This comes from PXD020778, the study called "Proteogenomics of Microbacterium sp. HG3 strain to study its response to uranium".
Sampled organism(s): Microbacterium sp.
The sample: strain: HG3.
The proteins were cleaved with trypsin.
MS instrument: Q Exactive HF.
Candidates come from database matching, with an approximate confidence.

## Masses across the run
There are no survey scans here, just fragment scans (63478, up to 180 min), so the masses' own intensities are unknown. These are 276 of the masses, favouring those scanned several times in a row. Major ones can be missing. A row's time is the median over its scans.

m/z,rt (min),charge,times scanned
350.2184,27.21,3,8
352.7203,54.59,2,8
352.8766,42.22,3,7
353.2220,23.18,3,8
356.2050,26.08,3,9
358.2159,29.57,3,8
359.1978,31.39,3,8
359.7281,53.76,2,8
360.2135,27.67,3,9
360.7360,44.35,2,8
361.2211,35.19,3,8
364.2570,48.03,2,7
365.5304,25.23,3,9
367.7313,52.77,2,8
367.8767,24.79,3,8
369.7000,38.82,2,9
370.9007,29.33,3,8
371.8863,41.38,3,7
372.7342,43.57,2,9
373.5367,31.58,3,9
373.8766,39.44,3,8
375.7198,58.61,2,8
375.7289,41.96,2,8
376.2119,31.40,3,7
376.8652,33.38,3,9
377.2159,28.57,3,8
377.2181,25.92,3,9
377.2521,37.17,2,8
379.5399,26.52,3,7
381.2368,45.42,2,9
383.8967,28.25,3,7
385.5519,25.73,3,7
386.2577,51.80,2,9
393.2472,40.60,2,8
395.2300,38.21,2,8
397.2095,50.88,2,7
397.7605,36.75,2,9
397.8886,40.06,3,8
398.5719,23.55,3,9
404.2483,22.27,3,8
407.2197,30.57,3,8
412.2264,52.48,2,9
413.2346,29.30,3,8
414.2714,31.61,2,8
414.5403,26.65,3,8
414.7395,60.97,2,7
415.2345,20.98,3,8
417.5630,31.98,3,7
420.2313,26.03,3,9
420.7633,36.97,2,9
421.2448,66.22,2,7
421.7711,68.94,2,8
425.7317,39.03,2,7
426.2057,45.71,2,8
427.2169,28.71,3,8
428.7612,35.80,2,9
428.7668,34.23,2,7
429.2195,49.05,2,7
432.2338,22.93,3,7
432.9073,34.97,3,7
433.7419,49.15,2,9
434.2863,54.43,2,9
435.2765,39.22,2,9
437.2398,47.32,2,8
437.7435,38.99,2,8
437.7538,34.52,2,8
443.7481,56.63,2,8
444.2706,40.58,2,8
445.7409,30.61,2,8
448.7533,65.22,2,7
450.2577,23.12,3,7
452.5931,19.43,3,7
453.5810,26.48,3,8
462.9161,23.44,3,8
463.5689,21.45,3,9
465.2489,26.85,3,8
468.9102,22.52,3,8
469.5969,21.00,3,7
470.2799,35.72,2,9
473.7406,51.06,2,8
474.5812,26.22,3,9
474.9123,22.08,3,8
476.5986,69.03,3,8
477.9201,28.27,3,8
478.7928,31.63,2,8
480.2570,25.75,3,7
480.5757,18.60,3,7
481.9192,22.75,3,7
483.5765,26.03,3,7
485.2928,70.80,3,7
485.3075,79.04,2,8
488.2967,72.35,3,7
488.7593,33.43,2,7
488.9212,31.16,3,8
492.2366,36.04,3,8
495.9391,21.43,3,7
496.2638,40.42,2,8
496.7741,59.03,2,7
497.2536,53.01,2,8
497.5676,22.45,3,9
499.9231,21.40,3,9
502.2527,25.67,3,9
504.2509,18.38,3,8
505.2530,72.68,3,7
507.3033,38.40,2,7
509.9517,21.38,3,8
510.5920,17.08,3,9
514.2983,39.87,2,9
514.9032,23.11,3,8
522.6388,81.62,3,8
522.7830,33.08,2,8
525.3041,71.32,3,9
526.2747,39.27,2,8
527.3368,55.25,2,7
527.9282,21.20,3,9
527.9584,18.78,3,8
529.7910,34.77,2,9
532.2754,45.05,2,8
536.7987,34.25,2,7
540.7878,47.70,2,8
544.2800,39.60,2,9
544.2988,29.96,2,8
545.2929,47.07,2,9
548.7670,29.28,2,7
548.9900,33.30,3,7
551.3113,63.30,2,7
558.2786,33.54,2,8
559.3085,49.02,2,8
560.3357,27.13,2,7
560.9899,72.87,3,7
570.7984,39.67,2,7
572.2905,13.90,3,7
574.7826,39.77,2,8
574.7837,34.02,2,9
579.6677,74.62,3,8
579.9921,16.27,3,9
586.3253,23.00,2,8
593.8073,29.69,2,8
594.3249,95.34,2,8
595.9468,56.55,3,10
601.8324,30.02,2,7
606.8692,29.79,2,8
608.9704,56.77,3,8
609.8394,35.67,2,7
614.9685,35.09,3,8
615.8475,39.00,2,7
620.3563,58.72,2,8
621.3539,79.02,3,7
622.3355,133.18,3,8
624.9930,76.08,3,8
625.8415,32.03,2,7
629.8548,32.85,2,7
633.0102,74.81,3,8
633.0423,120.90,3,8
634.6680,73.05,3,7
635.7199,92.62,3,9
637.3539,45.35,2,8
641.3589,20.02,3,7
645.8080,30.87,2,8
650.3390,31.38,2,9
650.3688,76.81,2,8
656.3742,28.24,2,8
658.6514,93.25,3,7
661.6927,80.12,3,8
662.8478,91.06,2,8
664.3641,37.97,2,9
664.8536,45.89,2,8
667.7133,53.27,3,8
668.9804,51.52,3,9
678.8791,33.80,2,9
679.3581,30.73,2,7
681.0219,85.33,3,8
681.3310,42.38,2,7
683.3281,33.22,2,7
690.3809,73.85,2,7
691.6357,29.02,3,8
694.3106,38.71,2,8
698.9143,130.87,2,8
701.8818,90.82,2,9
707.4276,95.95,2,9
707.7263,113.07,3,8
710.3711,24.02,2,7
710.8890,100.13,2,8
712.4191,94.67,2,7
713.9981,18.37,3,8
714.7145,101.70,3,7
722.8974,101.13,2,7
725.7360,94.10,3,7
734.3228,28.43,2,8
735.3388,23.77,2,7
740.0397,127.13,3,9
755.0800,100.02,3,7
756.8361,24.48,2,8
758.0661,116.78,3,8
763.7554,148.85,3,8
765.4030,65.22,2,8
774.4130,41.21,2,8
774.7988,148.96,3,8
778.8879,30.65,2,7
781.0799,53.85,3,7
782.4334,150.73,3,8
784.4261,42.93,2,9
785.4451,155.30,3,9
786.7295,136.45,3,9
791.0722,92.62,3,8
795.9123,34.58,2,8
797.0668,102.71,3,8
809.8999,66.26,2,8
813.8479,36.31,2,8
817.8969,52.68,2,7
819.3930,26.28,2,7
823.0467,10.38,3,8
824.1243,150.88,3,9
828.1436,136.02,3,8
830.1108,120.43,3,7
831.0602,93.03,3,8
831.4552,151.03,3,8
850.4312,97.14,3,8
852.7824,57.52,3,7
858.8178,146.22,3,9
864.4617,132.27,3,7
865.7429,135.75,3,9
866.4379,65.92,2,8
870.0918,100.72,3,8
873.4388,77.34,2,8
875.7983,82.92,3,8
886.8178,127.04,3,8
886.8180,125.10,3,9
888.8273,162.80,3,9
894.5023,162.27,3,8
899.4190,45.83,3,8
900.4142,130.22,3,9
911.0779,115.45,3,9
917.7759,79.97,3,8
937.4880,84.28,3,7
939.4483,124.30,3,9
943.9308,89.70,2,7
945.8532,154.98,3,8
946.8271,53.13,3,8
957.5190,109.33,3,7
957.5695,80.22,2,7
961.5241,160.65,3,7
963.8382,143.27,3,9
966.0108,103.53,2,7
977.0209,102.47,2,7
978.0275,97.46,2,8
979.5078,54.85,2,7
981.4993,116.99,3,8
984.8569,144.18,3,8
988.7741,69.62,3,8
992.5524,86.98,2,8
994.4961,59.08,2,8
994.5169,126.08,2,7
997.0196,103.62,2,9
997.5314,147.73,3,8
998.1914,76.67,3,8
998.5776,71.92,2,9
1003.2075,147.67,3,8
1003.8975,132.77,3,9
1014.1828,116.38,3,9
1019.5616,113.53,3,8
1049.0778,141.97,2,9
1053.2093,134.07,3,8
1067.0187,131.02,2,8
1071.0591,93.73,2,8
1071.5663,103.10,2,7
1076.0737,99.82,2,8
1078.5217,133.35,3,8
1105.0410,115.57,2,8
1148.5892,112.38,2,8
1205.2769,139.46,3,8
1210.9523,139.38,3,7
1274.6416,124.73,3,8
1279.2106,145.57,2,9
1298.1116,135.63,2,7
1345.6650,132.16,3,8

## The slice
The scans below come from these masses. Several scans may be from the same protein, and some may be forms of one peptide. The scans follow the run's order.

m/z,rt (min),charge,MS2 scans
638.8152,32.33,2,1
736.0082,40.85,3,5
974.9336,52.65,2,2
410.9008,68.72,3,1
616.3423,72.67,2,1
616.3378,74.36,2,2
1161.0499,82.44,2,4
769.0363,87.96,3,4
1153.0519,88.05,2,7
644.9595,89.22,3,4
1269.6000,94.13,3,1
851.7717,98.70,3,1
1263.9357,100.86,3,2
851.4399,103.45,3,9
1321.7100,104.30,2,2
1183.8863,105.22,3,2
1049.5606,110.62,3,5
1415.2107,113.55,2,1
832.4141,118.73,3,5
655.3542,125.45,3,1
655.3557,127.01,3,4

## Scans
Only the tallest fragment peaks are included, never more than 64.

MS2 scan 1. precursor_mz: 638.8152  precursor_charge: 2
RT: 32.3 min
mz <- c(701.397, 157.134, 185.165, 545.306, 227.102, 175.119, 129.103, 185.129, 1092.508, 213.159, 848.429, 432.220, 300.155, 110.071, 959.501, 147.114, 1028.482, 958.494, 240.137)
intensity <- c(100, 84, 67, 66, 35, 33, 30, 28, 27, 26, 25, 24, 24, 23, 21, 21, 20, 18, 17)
Assignments: 175.119 -> y1, 432.220 -> y3, 545.306 -> y4, 701.397 -> y6, 848.429 -> y7, 1092.508 -> y9, 185.129 -> b2, 300.155 -> b3, 157.134 -> a2, 185.165 -> internal VL-28, 213.159 -> internal VL
Ranking:
#1 LADEM[Oxidation]GVLQER (99%)

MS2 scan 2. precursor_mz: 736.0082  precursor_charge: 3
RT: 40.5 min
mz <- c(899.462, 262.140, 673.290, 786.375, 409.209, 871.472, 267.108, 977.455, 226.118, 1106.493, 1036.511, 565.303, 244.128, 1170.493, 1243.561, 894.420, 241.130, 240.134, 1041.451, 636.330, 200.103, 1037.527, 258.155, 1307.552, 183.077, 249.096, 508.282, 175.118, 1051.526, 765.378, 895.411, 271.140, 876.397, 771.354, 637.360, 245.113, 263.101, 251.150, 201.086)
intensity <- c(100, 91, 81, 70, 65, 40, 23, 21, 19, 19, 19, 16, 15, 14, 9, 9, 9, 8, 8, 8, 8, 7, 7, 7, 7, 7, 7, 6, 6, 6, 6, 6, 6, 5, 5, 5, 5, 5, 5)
Assignments: 262.140 -> y2, 409.209 -> y3, 508.282 -> y4, 565.303 -> y5, 636.330 -> y6, 765.378 -> y7, 894.420 -> y8, 1041.451 -> y9, 1170.493 -> y10, 1307.552 -> y11, 258.155 -> b2, 673.290 -> b6, 786.375 -> b7, 899.462 -> b8, 1036.511 -> b9, 244.128 -> y2-18, 245.113 -> y2-17, 876.397 -> y8-18, 977.455 -> y9-64, 1106.493 -> y10-64, 1243.561 -> y11-64, 241.130 -> b2-17, 183.077 -> internal EA-18, 201.086 -> internal EA, 251.150 -> internal IH, 263.101 -> internal FD, 267.108 -> internal HE
Ranking:
#1 TREGNDLIHEM[Oxidation]EEAGVFDK (99%)

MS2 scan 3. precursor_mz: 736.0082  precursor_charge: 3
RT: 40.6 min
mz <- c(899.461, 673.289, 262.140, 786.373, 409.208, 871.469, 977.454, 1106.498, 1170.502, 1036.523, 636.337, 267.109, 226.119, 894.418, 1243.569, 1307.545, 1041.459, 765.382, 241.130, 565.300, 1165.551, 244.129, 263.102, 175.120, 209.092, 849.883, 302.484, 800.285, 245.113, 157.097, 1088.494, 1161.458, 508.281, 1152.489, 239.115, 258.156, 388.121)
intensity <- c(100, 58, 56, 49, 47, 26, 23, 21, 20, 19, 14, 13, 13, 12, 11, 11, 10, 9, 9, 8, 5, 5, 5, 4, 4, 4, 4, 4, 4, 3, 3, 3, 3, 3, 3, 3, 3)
The same precursor as scan 2 and at about the same time. Recurring here: scan 2's y4, y5, y6, y7, y8, y9, y10 and y11.
Assignments: 262.140 -> y2, 409.208 -> y3, 508.281 -> y4, 565.300 -> y5, 636.337 -> y6, 765.382 -> y7, 894.418 -> y8, 1041.459 -> y9, 1170.502 -> y10, 1307.545 -> y11, 258.156 -> b2, 673.289 -> b6, 786.373 -> b7, 899.461 -> b8, 1036.523 -> b9, 1165.551 -> b10, 849.883 -> b15^2, 244.129 -> y2-18, 245.113 -> y2-17, 977.454 -> y9-64, 1106.498 -> y10-64, 1152.489 -> y10-18, 1243.569 -> y11-64, 241.130 -> b2-17, 871.469 -> a8, 157.097 -> internal GV, 239.115 -> internal HE-28, 263.102 -> internal FD, 267.109 -> internal HE
Ranking:
#1 TREGNDLIHEM[Oxidation]EEAGVFDK (99%)

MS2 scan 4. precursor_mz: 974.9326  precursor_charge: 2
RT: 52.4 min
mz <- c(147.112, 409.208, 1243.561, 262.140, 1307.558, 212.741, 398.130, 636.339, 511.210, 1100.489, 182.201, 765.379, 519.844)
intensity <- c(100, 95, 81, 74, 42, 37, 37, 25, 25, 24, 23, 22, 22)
Relative to scan 2, this peptide measures about 257.15 Da lighter. The peaks in common include scan 2's y2, y3, y6, y7 and y11.
Assignments: 147.112 -> y1, 262.140 -> y2, 409.208 -> y3, 636.339 -> y6, 765.379 -> y7, 1307.558 -> y11, 1243.561 -> y11-64, 398.130 -> b4-18, 511.210 -> b5-18
Ranking:
#1 EGNDLIHEM[Oxidation]EEAGVFDK (90%)

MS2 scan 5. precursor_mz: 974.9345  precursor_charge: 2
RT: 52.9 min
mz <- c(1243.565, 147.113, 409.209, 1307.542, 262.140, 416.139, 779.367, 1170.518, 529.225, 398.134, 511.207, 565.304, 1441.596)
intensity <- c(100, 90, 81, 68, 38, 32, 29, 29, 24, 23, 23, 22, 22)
The same precursor as scan 4 and at about the same time. Recurring here: scan 4's y1, y2, y3 and y11.
Assignments: 147.113 -> y1, 262.140 -> y2, 409.209 -> y3, 565.304 -> y5, 1170.518 -> y10, 1307.542 -> y11, 416.139 -> b4, 529.225 -> b5, 779.367 -> b7, 1441.596 -> b13, 1243.565 -> y11-64, 398.134 -> b4-18, 511.207 -> b5-18
Ranking:
#1 EGNDLIHEM[Oxidation]EEAGVFDK (99%)

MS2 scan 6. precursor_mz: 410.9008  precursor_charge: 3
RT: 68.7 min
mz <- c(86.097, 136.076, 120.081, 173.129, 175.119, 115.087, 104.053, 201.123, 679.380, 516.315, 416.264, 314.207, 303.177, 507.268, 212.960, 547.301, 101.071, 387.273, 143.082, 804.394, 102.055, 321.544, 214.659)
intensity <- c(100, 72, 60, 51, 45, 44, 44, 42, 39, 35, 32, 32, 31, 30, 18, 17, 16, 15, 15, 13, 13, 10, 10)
Assignments: 175.119 -> y1, 303.177 -> y2, 416.264 -> y3, 547.301 -> y4, 804.394 -> y6, 201.123 -> b2, 314.207 -> b3, 173.129 -> a2, 86.097 -> immonium L/I, 101.071 -> immonium Q, 102.055 -> immonium E, 104.053 -> immonium M
Ranking:
#1 TVLIQEMIQR (99%)

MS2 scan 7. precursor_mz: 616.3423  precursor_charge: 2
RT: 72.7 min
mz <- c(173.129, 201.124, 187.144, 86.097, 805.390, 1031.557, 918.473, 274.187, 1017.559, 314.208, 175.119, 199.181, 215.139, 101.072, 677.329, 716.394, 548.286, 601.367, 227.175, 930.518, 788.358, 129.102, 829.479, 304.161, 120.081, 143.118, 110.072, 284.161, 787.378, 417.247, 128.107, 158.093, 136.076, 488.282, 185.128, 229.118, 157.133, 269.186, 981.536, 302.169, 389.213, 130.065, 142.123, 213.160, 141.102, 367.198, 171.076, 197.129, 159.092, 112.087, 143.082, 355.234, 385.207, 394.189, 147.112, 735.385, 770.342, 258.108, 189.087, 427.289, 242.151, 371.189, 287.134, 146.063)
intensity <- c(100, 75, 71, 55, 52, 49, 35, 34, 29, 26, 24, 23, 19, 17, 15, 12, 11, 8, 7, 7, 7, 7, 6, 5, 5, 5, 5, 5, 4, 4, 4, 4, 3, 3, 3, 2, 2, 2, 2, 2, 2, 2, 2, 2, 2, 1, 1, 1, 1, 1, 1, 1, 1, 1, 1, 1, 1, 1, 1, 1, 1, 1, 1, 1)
Against scan 6, the neutral mass is about 0.99 Da heavier. The peaks in common include that scan's b2, b3 and y1. Shifted by that mass: scan 6's y2 to 304.161, y3 to 417.247, y4 to 548.286, y6 to 805.390.
Assignments: 175.119 -> y1, 304.161 -> y2, 417.247 -> y3, 548.286 -> y4, 677.329 -> y5, 805.390 -> y6, 918.473 -> y7, 1031.557 -> y8, 201.124 -> b2, 314.208 -> b3, 427.289 -> b4, 158.093 -> y1-17, 287.134 -> y2-17, 787.378 -> y6-18, 788.358 -> y6-17, 394.189 -> y6-18^2, 173.129 -> a2, 199.181 -> internal LI-28, 213.160 -> internal VL, 227.175 -> internal LI, 242.151 -> internal IQ, 258.108 -> internal QE, 355.234 -> internal LIQ, 86.097 -> immonium L/I, 101.072 -> immonium Q, 112.087 -> immonium R-17
Ranking:
#1 TVLIQEMIQ[Deamidated]R (99%)

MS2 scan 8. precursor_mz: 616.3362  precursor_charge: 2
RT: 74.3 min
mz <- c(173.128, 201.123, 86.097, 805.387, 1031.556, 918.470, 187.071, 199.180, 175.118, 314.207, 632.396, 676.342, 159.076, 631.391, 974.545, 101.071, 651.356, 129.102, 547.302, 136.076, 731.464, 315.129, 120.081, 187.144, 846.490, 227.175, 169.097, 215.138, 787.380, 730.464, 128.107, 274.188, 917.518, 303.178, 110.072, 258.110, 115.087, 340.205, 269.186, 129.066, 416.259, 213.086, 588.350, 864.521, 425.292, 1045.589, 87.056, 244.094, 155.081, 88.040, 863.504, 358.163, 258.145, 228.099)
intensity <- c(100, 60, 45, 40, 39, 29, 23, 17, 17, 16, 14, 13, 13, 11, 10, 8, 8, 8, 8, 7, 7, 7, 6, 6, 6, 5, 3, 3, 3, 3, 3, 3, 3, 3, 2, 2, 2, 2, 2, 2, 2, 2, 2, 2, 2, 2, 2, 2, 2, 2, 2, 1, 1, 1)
Same precursor as scan 7, but 2 min later. A modification may sit on another residue here, which would move the fragments between the two sites. The peaks in common include scan 7's b2, b3, y1, y6, y7 and y8.
Assignments: 175.118 -> y1, 303.178 -> y2, 416.259 -> y3, 547.302 -> y4, 676.342 -> y5, 805.387 -> y6, 918.470 -> y7, 1031.556 -> y8, 201.123 -> b2, 314.207 -> b3, 787.380 -> y6-18, 173.128 -> a2, 199.180 -> internal LI-28, 227.175 -> internal LI, 86.097 -> immonium L/I, 101.071 -> immonium Q
Ranking:
#1 TVLIQ[Deamidated]EMIQR (99%)

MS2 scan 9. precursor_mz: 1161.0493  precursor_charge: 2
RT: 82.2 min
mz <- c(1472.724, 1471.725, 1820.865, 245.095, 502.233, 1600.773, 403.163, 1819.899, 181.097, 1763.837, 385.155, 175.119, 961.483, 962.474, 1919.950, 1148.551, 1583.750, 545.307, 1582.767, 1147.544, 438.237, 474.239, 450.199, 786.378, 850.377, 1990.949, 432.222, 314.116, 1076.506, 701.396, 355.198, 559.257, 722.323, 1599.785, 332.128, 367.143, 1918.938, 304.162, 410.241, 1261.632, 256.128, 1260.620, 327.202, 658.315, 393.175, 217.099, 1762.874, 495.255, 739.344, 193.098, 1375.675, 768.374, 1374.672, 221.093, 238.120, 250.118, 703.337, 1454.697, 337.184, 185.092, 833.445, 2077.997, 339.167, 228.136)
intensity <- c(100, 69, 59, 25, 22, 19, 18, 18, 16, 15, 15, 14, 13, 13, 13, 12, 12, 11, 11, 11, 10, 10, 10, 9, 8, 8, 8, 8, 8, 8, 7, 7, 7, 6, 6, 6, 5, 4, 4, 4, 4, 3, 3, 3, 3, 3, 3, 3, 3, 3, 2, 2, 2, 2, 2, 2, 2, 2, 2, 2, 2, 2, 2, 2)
Against scan 1, this peptide measures about 1044.47 Da heavier. Recurring here: scan 1's y1, y3, y4 and y6.
Assignments: 175.119 -> y1, 304.162 -> y2, 432.222 -> y3, 545.307 -> y4, 701.396 -> y6, 961.483 -> y8, 1076.506 -> y9, 1147.544 -> y10, 1260.620 -> y11, 1374.672 -> y12, 1471.725 -> y13, 1599.785 -> y14, 1918.938 -> y17, 245.095 -> b2, 332.128 -> b3, 403.163 -> b4, 502.233 -> b5, 559.257 -> b6, 722.323 -> b7, 850.377 -> b8, 1454.697 -> y13-17, 1582.767 -> y14-17, 181.097 -> b2-64, 314.116 -> b3-18, 339.167 -> b4-64, 385.155 -> b4-18, 438.237 -> b5-64, 495.255 -> b6-64, 786.378 -> b8-64, 217.099 -> a2, 474.239 -> a5, 185.092 -> internal PS, 193.098 -> internal GY-28, 221.093 -> internal GY, 228.136 -> internal NL, 238.120 -> internal PSA-18, 256.128 -> internal PSA, 355.198 -> internal PSAV, 1148.551 -> y10 M+1, 1261.632 -> y11 M+1, 1375.675 -> y12 M+1, 1472.724 -> y13 M+1
Ranking:
#1 M[Oxidation]PSAVGYQPNLADEMGVLQER (99%)

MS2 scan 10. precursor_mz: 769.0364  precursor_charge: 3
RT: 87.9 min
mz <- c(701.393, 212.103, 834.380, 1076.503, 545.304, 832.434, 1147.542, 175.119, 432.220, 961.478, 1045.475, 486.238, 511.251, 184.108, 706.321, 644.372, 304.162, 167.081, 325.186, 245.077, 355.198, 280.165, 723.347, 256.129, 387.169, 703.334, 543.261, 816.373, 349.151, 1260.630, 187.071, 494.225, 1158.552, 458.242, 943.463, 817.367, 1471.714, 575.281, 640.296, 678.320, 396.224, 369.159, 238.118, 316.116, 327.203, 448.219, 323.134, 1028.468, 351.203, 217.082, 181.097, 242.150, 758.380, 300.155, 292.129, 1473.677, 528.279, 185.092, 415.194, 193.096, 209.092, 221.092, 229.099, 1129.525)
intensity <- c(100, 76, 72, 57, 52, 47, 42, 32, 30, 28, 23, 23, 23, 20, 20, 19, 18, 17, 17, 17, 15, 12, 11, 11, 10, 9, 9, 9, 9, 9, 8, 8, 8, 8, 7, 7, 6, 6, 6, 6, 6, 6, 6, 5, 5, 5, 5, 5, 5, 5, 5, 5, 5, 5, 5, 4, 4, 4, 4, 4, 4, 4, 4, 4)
Compared with scan 9, the neutral mass is about 16.00 Da lighter. The peaks in common include that scan's y3, y4, y6, y8, y9, y10, y11 and y13. Shifted by that mass: that scan's b2 to 229.099, b4 to 387.169, b5 to 486.238, b6 to 543.261, b7 to 706.321.
Assignments: 175.119 -> y1, 304.162 -> y2, 432.220 -> y3, 545.304 -> y4, 644.372 -> y5, 701.393 -> y6, 351.203 -> y6^2, 832.434 -> y7, 961.478 -> y8, 1076.503 -> y9, 1147.542 -> y10, 1260.630 -> y11, 1471.714 -> y13, 229.099 -> b2, 387.169 -> b4, 486.238 -> b5, 543.261 -> b6, 706.321 -> b7, 834.380 -> b8, 1045.475 -> b10, 1158.552 -> b11, 1473.677 -> b14, 415.194 -> y3-17, 528.279 -> y4-17, 943.463 -> y8-18, 1129.525 -> y10-18, 369.159 -> b4-18, 816.373 -> b8-18, 458.242 -> a5, 167.081 -> internal PS-18, 184.108 -> internal PN-28, 185.092 -> internal PS, 187.071 -> internal AD, 193.096 -> internal GY-28, 212.103 -> internal PN, 217.082 -> internal DE-28, 221.092 -> internal GY, 238.118 -> internal PSA-18, 242.150 -> internal LQ, 245.077 -> internal DE, 256.129 -> internal PSA, 292.129 -> internal YQ, 300.155 -> internal LAD, 316.116 -> internal ADE, 325.186 -> internal PNL, 349.151 -> internal GYQ, 355.198 -> internal PSAV, 396.224 -> internal PNLA, 448.219 -> internal VGYQ, 511.251 -> internal PNLAD, 575.281 -> internal PSAVGY, 640.296 -> internal PNLADE
Ranking:
#1 MPSAVGYQPNLADEMGVLQER (99%)

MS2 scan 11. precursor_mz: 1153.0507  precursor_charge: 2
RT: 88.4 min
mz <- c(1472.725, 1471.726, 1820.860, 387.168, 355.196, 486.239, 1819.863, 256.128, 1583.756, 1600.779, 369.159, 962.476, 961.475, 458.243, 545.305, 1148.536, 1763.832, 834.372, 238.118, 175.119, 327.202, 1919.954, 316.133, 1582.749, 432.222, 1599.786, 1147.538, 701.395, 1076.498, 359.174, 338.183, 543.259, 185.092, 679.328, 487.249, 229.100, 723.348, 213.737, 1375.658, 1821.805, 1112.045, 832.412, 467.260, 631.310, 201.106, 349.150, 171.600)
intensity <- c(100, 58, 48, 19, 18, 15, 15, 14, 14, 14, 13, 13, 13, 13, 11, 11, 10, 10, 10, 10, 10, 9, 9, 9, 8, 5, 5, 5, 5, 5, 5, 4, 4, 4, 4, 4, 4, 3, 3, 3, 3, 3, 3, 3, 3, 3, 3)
The same neutral mass as scan 10, in a different charge state. The peaks in common include that scan's y1, y3, y4, y6, y8, y9, y10 and y13.
Assignments: 175.119 -> y1, 432.222 -> y3, 545.305 -> y4, 701.395 -> y6, 961.475 -> y8, 1076.498 -> y9, 1147.538 -> y10, 1471.726 -> y13, 1599.786 -> y14, 1819.863 -> y16, 229.100 -> b2, 316.133 -> b3, 387.168 -> b4, 486.239 -> b5, 543.259 -> b6, 834.372 -> b8, 679.328 -> y12-17^2, 1582.749 -> y14-17, 369.159 -> b4-18, 201.106 -> a2, 359.174 -> a4, 458.243 -> a5, 185.092 -> internal PS, 238.118 -> internal PSA-18, 256.128 -> internal PSA, 349.150 -> internal GYQ, 355.196 -> internal PSAV, 962.476 -> y8 M+1, 1472.725 -> y13 M+1, 1583.756 -> y14-17 M+1
Ranking:
#1 MPSAVGYQPNLADEMGVLQER (99%)

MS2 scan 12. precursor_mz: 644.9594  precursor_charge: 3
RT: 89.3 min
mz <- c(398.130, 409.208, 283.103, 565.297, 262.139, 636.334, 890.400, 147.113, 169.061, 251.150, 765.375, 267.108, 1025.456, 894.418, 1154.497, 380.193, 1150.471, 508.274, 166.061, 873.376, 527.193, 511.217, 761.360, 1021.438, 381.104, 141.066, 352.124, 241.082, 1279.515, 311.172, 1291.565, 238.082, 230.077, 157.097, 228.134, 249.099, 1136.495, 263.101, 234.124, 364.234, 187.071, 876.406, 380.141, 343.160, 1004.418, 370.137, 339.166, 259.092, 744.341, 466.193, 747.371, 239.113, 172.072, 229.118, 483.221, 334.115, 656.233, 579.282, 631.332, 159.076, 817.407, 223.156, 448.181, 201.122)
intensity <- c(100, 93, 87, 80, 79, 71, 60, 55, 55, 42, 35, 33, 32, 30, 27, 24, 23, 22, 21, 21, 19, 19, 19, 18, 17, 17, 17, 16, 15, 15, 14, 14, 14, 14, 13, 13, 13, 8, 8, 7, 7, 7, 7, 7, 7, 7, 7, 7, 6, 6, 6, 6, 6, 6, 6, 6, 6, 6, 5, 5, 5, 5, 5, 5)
Against scan 4, the neutral mass is about 15.99 Da lighter. Shared peaks include scan 4's y1, y2, y3, y6 and y7. Moved by the same mass: that scan's y11 to 1291.565.
Assignments: 147.113 -> y1, 262.139 -> y2, 409.208 -> y3, 508.274 -> y4, 565.297 -> y5, 636.334 -> y6, 765.375 -> y7, 894.418 -> y8, 1025.456 -> y9, 1154.497 -> y10, 1291.565 -> y11, 187.071 -> b2, 747.371 -> y7-18, 876.406 -> y8-18, 1136.495 -> y10-18, 169.061 -> b2-18, 283.103 -> b3-18, 398.130 -> b4-18, 511.217 -> b5-18, 761.360 -> b7-18, 890.400 -> b8-18, 1021.438 -> b9-18, 1150.471 -> b10-18, 1279.515 -> b11-18, 159.076 -> a2, 157.097 -> internal GV, 172.072 -> internal GN, 201.122 -> internal DL-28, 223.156 -> internal IH-28, 228.134 -> internal AGV, 229.118 -> internal DL, 230.077 -> internal ND, 239.113 -> internal HE-28, 241.082 -> internal EE-18, 249.099 -> internal HE-18, 251.150 -> internal IH, 259.092 -> internal EE, 263.101 -> internal FD, 267.108 -> internal HE, 343.160 -> internal NDL, 364.234 -> internal LIH, 380.193 -> internal IHE, 527.193 -> internal HEME
Ranking:
#1 EGNDLIHEMEEAGVFDK (99%)

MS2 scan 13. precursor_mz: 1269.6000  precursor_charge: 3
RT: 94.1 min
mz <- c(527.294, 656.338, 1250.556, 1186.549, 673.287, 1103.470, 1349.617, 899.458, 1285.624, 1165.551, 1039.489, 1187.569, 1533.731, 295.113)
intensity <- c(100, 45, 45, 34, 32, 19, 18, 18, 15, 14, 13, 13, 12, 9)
Assignments: 527.294 -> y5, 656.338 -> y6, 1103.470 -> y10, 1250.556 -> y11, 1349.617 -> y12, 1533.731 -> y14, 673.287 -> b6, 899.458 -> b8, 1165.551 -> b10, 1186.549 -> y11-64, 1285.624 -> y12-64
Ranking:
#1 TREGNDLIHEMEEAGVFDKTALVFGQM[Oxidation]DEPPGTR via the M+1 peak (90%)

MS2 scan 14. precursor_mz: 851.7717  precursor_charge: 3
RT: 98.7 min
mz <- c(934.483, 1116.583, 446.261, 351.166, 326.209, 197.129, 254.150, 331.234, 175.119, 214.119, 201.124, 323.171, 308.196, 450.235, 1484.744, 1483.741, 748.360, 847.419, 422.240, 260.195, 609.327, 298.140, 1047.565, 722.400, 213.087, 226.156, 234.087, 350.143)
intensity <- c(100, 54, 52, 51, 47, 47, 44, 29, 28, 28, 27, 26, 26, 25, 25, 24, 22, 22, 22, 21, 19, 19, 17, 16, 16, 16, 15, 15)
Assignments: 260.195 -> y2, 331.234 -> y3, 446.261 -> y4, 609.327 -> y5, 722.400 -> y6, 934.483 -> y8, 1047.565 -> y9, 1483.741 -> y13, 214.119 -> b2, 1116.583 -> y10-18, 351.166 -> b4-17, 450.235 -> b5-17, 197.129 -> internal PV, 201.124 -> internal SI, 213.087 -> internal PD, 254.150 -> internal GPV, 350.143 -> internal PHD, 1484.744 -> y13 M+1
Ranking:
#1 VNGPVVDIEFPHDSIPDIYN[Deamidated]ALK (90%)

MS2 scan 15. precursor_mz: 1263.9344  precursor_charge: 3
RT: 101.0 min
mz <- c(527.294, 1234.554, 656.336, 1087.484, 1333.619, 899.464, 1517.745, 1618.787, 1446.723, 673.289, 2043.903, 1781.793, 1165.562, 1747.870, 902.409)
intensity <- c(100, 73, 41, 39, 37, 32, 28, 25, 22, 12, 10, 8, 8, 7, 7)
Relative to scan 3, this peptide measures about 1583.78 Da heavier. Recurring here: that scan's b6, b8 and b10.
Assignments: 527.294 -> y5, 656.336 -> y6, 902.409 -> y8, 1087.484 -> y10, 1234.554 -> y11, 1333.619 -> y12, 1446.723 -> y13, 1517.745 -> y14, 1618.787 -> y15, 673.289 -> b6, 899.464 -> b8, 1165.562 -> b10, 1781.793 -> b16, 2043.903 -> b18
Ranking:
#1 TREGNDLIHEMEEAGVFDKTALVFGQMDEPPGTR (90%)

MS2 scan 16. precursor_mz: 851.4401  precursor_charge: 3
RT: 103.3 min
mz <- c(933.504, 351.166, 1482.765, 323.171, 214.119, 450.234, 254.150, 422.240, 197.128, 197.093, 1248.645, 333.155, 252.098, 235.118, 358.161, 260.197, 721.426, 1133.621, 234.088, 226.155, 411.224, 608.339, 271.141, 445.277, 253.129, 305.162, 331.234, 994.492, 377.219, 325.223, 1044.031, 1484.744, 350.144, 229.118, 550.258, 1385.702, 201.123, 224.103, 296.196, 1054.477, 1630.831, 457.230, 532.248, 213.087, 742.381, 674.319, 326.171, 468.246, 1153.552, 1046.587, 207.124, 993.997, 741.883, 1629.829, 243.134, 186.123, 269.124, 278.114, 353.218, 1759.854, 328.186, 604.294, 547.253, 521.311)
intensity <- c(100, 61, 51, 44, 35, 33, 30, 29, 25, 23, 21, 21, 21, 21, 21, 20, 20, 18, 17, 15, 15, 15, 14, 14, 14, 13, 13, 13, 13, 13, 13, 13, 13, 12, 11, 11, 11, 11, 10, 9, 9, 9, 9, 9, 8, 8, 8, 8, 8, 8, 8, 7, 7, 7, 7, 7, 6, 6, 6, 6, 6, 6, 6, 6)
Compared with scan 14, the neutral mass is about 0.99 Da lighter. Shared peaks include that scan's b2, y2 and y3. Moved by the same mass: that scan's y4 to 445.277, y5 to 608.339, y8 to 933.504, y9 to 1046.587, y13 to 1482.765.
Assignments: 260.197 -> y2, 331.234 -> y3, 445.277 -> y4, 608.339 -> y5, 721.426 -> y6, 933.504 -> y8, 1046.587 -> y9, 1133.621 -> y10, 1248.645 -> y11, 1385.702 -> y12, 1482.765 -> y13, 741.883 -> y13^2, 1629.829 -> y14, 993.997 -> y17^2, 214.119 -> b2, 271.141 -> b3, 197.093 -> b2-17, 253.129 -> b3-18, 351.166 -> b4-17, 450.234 -> b5-17, 186.123 -> a2, 197.128 -> internal PV, 201.123 -> internal SI, 207.124 -> internal PH-28, 213.087 -> internal PD, 229.118 -> internal DI, 235.118 -> internal PH, 243.134 -> internal IE, 254.150 -> internal GPV, 269.124 -> internal NGP, 278.114 -> internal YN, 296.196 -> internal PVV, 326.171 -> internal IPD, 328.186 -> internal VDI, 350.144 -> internal PHD, 353.218 -> internal GPVV, 358.161 -> internal DIE, 411.224 -> internal PVVD, 457.230 -> internal VDIE, 674.319 -> internal PDIYNA, 742.381 -> y13^2 M+1, 994.492 -> y17^2 M+1, 1630.831 -> y14 M+1
Ranking:
#1 VNGPVVDIEFPHDSIPDIYNALK (99%)

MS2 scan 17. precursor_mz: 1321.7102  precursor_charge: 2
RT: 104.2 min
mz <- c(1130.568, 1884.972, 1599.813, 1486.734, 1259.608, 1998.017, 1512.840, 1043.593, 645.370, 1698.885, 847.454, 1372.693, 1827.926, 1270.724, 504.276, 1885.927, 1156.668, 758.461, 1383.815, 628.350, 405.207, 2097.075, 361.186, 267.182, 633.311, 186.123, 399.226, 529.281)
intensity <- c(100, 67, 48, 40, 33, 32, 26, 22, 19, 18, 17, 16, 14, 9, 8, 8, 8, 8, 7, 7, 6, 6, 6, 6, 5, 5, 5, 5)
Assignments: 405.207 -> y3, 504.276 -> y4, 633.311 -> y5, 847.454 -> y7, 1130.568 -> y10, 1259.608 -> y11, 1372.693 -> y12, 1486.734 -> y13, 1599.813 -> y14, 1698.885 -> y15, 1827.926 -> y16, 1884.972 -> y17, 1998.017 -> y18, 2097.075 -> y19, 186.123 -> b2, 645.370 -> b6, 758.461 -> b7, 1043.593 -> b10, 1156.668 -> b11, 1270.724 -> b12, 1383.815 -> b13, 1512.840 -> b14, 267.182 -> b3-18, 529.281 -> b5-17, 628.350 -> b6-17, 361.186 -> internal VFN
Ranking:
#1 GKVFNVIGEVLNLEPGETIEVTER (99%)

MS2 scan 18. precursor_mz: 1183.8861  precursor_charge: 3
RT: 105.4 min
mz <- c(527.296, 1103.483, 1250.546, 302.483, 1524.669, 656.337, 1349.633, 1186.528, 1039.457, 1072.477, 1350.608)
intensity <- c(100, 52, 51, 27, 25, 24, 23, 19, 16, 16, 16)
Assignments: 527.296 -> y5, 656.337 -> y6, 1103.483 -> y10, 1250.546 -> y11, 1349.633 -> y12, 1039.457 -> b9, 1524.669 -> b14
Ranking:
#1 EGNDLIHEMEEAGVFDKTALVFGQM[Oxidation]DEPPGTR via the M+1 peak (60%)

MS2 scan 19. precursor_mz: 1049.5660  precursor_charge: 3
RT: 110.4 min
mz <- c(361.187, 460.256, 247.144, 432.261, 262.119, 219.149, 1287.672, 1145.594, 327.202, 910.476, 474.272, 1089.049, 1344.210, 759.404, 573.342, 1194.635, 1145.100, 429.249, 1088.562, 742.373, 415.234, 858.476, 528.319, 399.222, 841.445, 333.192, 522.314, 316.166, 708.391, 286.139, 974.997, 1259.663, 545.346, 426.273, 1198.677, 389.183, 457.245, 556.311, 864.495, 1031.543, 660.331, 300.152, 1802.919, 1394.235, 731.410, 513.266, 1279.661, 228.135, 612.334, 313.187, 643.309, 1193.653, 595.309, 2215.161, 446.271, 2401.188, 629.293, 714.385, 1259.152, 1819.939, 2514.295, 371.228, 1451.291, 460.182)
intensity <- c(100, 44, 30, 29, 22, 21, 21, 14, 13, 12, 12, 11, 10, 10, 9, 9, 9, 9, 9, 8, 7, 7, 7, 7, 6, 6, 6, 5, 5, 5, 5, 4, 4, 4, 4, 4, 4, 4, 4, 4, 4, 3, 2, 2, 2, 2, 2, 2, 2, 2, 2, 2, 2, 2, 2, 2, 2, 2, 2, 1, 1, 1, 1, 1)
Assignments: 522.314 -> y4, 708.391 -> y5, 864.495 -> y6, 1193.653 -> y9, 1819.939 -> y15, 910.476 -> y15^2, 974.997 -> y16^2, 1031.543 -> y17^2, 1088.562 -> y18^2, 1145.100 -> y19^2, 1194.635 -> y20^2, 1259.152 -> y21^2, 1287.672 -> y22^2, 1344.210 -> y23^2, 247.144 -> b2, 361.187 -> b3, 460.256 -> b4, 573.342 -> b5, 759.404 -> b7, 858.476 -> b8, 1198.677 -> b11, 1802.919 -> y15-17, 556.311 -> b5-17, 742.373 -> b7-17, 841.445 -> b8-17, 219.149 -> a2, 333.192 -> a3, 432.261 -> a4, 545.346 -> a5, 731.410 -> a7, 228.135 -> internal LN, 262.119 -> internal FN, 286.139 -> internal GEV, 327.202 -> internal NVI, 399.222 -> internal VIGE, 474.272 -> internal FNVI, 1145.594 -> y19^2 M+1, 1259.663 -> y21^2 M+1
Ranking:
#1 VFNVIGEVLNLEPGETIEVTERWPIHR (90%)

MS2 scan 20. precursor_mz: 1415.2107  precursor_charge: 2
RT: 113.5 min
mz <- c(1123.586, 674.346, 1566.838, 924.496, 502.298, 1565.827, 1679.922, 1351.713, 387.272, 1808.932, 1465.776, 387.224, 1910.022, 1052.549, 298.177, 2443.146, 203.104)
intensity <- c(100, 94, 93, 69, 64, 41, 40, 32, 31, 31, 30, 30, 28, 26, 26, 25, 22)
Assignments: 387.272 -> y3, 502.298 -> y4, 674.346 -> y6, 924.496 -> y8, 1052.549 -> y9, 1123.586 -> y10, 1565.827 -> y14, 203.104 -> b2, 387.224 -> b4, 298.177 -> b3-18, 1566.838 -> y14 M+1
Ranking:
#1 TTIAMGEESTEITLEVAQHLGDDLVR via the M+1 peak (90%)

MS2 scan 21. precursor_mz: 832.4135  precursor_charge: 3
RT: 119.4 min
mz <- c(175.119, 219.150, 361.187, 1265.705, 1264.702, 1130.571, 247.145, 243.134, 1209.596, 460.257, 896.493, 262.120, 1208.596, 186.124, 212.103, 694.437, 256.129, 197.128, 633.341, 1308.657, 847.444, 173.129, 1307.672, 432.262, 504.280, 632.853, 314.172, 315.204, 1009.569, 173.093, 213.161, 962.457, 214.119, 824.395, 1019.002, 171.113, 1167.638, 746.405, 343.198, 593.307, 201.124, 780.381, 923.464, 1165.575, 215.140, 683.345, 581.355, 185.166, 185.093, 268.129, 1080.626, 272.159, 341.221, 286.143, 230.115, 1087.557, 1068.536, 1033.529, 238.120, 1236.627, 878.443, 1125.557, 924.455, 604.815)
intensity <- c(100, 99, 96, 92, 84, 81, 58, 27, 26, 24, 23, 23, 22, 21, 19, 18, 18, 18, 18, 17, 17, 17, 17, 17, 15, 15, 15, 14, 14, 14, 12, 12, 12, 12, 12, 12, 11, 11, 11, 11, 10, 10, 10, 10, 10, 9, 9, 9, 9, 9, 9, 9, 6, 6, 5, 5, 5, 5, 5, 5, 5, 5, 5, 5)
Assignments: 175.119 -> y1, 504.280 -> y4, 746.405 -> y6, 1130.571 -> y10, 247.145 -> b2, 361.187 -> b3, 460.257 -> b4, 1236.627 -> b11, 219.150 -> a2, 432.262 -> a4, 341.221 -> internal LNL
Ranking:
#1 VFNVIGEVLNLEPGETIEVTER with a calcium ion in place of two protons (+37.947 Da); the site is not settled (40%)

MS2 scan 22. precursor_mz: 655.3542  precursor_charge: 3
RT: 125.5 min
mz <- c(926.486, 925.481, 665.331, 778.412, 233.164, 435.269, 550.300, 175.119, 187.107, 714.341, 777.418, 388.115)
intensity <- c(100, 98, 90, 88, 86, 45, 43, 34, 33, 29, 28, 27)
Assignments: 175.119 -> y1, 435.269 -> y3, 550.300 -> y4, 665.331 -> y5, 778.412 -> y6, 925.481 -> y7, 714.341 -> b6, 926.486 -> b8, 187.107 -> a2
Ranking:
#1 DVQKQDVLLFIDN[Deamidated]IFR (98%)

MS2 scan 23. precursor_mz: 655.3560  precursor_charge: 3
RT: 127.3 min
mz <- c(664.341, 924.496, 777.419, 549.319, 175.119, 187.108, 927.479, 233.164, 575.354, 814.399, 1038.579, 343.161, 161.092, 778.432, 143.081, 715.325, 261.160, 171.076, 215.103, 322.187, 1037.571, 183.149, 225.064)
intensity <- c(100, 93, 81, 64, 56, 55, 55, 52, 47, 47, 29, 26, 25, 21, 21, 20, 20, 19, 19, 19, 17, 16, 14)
Assignments: 175.119 -> y1, 322.187 -> y2, 549.319 -> y4, 664.341 -> y5, 777.419 -> y6, 924.496 -> y7, 1037.571 -> y8, 215.103 -> b2, 343.161 -> b3, 715.325 -> b6, 814.399 -> b7, 927.479 -> b8, 187.108 -> a2, 233.164 -> internal LF-28, 261.160 -> internal LF
Ranking:
#1 DVQKQ[Deamidated]DVLLFIDNIFR (75%)
#2 DVQ[Deamidated]KQDVLLFIDNIFR (20%)
The peaks do not settle the modification site.

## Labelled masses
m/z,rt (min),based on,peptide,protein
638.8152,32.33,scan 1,LADEM[Oxidation]GVLQER,atpD
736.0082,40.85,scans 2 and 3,TREGNDLIHEM[Oxidation]EEAGVFDK,atpD
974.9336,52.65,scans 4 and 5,EGNDLIHEM[Oxidation]EEAGVFDK,atpD
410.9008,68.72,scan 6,TVLIQEMIQR,atpD
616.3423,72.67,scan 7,TVLIQEMIQ[Deamidated]R,atpD
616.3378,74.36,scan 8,TVLIQ[Deamidated]EMIQR,atpD
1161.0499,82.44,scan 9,M[Oxidation]PSAVGYQPNLADEMGVLQER,atpD
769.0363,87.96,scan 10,MPSAVGYQPNLADEMGVLQER,atpD
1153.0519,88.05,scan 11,MPSAVGYQPNLADEMGVLQER,atpD
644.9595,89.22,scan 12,EGNDLIHEMEEAGVFDK,atpD
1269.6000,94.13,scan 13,TREGNDLIHEMEEAGVFDKTALVFGQM[Oxidation]DEPPGTR via the M+1 peak,atpD
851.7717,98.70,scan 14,VNGPVVDIEFPHDSIPDIYN[Deamidated]ALK,atpD
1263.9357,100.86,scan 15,TREGNDLIHEMEEAGVFDKTALVFGQMDEPPGTR,atpD
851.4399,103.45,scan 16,VNGPVVDIEFPHDSIPDIYNALK,atpD
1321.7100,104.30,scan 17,GKVFNVIGEVLNLEPGETIEVTER,atpD
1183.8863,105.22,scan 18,EGNDLIHEMEEAGVFDKTALVFGQM[Oxidation]DEPPGTR via the M+1 peak (uncertain),"atpD, if the peptide is right"
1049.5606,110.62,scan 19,VFNVIGEVLNLEPGETIEVTERWPIHR,atpD
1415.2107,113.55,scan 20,TTIAMGEESTEITLEVAQHLGDDLVR via the M+1 peak,atpD
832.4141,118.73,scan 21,"VFNVIGEVLNLEPGETIEVTER, carrying a calcium ion in place of two protons (+37.947 Da) at an undetermined site (only a guess)","atpD, if the peptide is right"
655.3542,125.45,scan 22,DVQKQDVLLFIDN[Deamidated]IFR,atpD
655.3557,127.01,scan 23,DVQKQ[Deamidated]DVLLFIDNIFR (site uncertain),atpD

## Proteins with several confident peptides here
- Scans 1, 2, 3, 4, 5, 6, 7, 8, 9, 10, 11, 12, 13, 14, 15, 16, 17, 19, 20, 22 and 23: 11 peptides of F0F1 ATP synthase subunit beta (atpD, A0ACD4B2A3, Microbacterium maritypicum). These scans cover residues 21-69, 102-130, 175-184, 202-235, 251-266 and 281-301 of its 484 residues. Scans 18 and 21 may belong here too.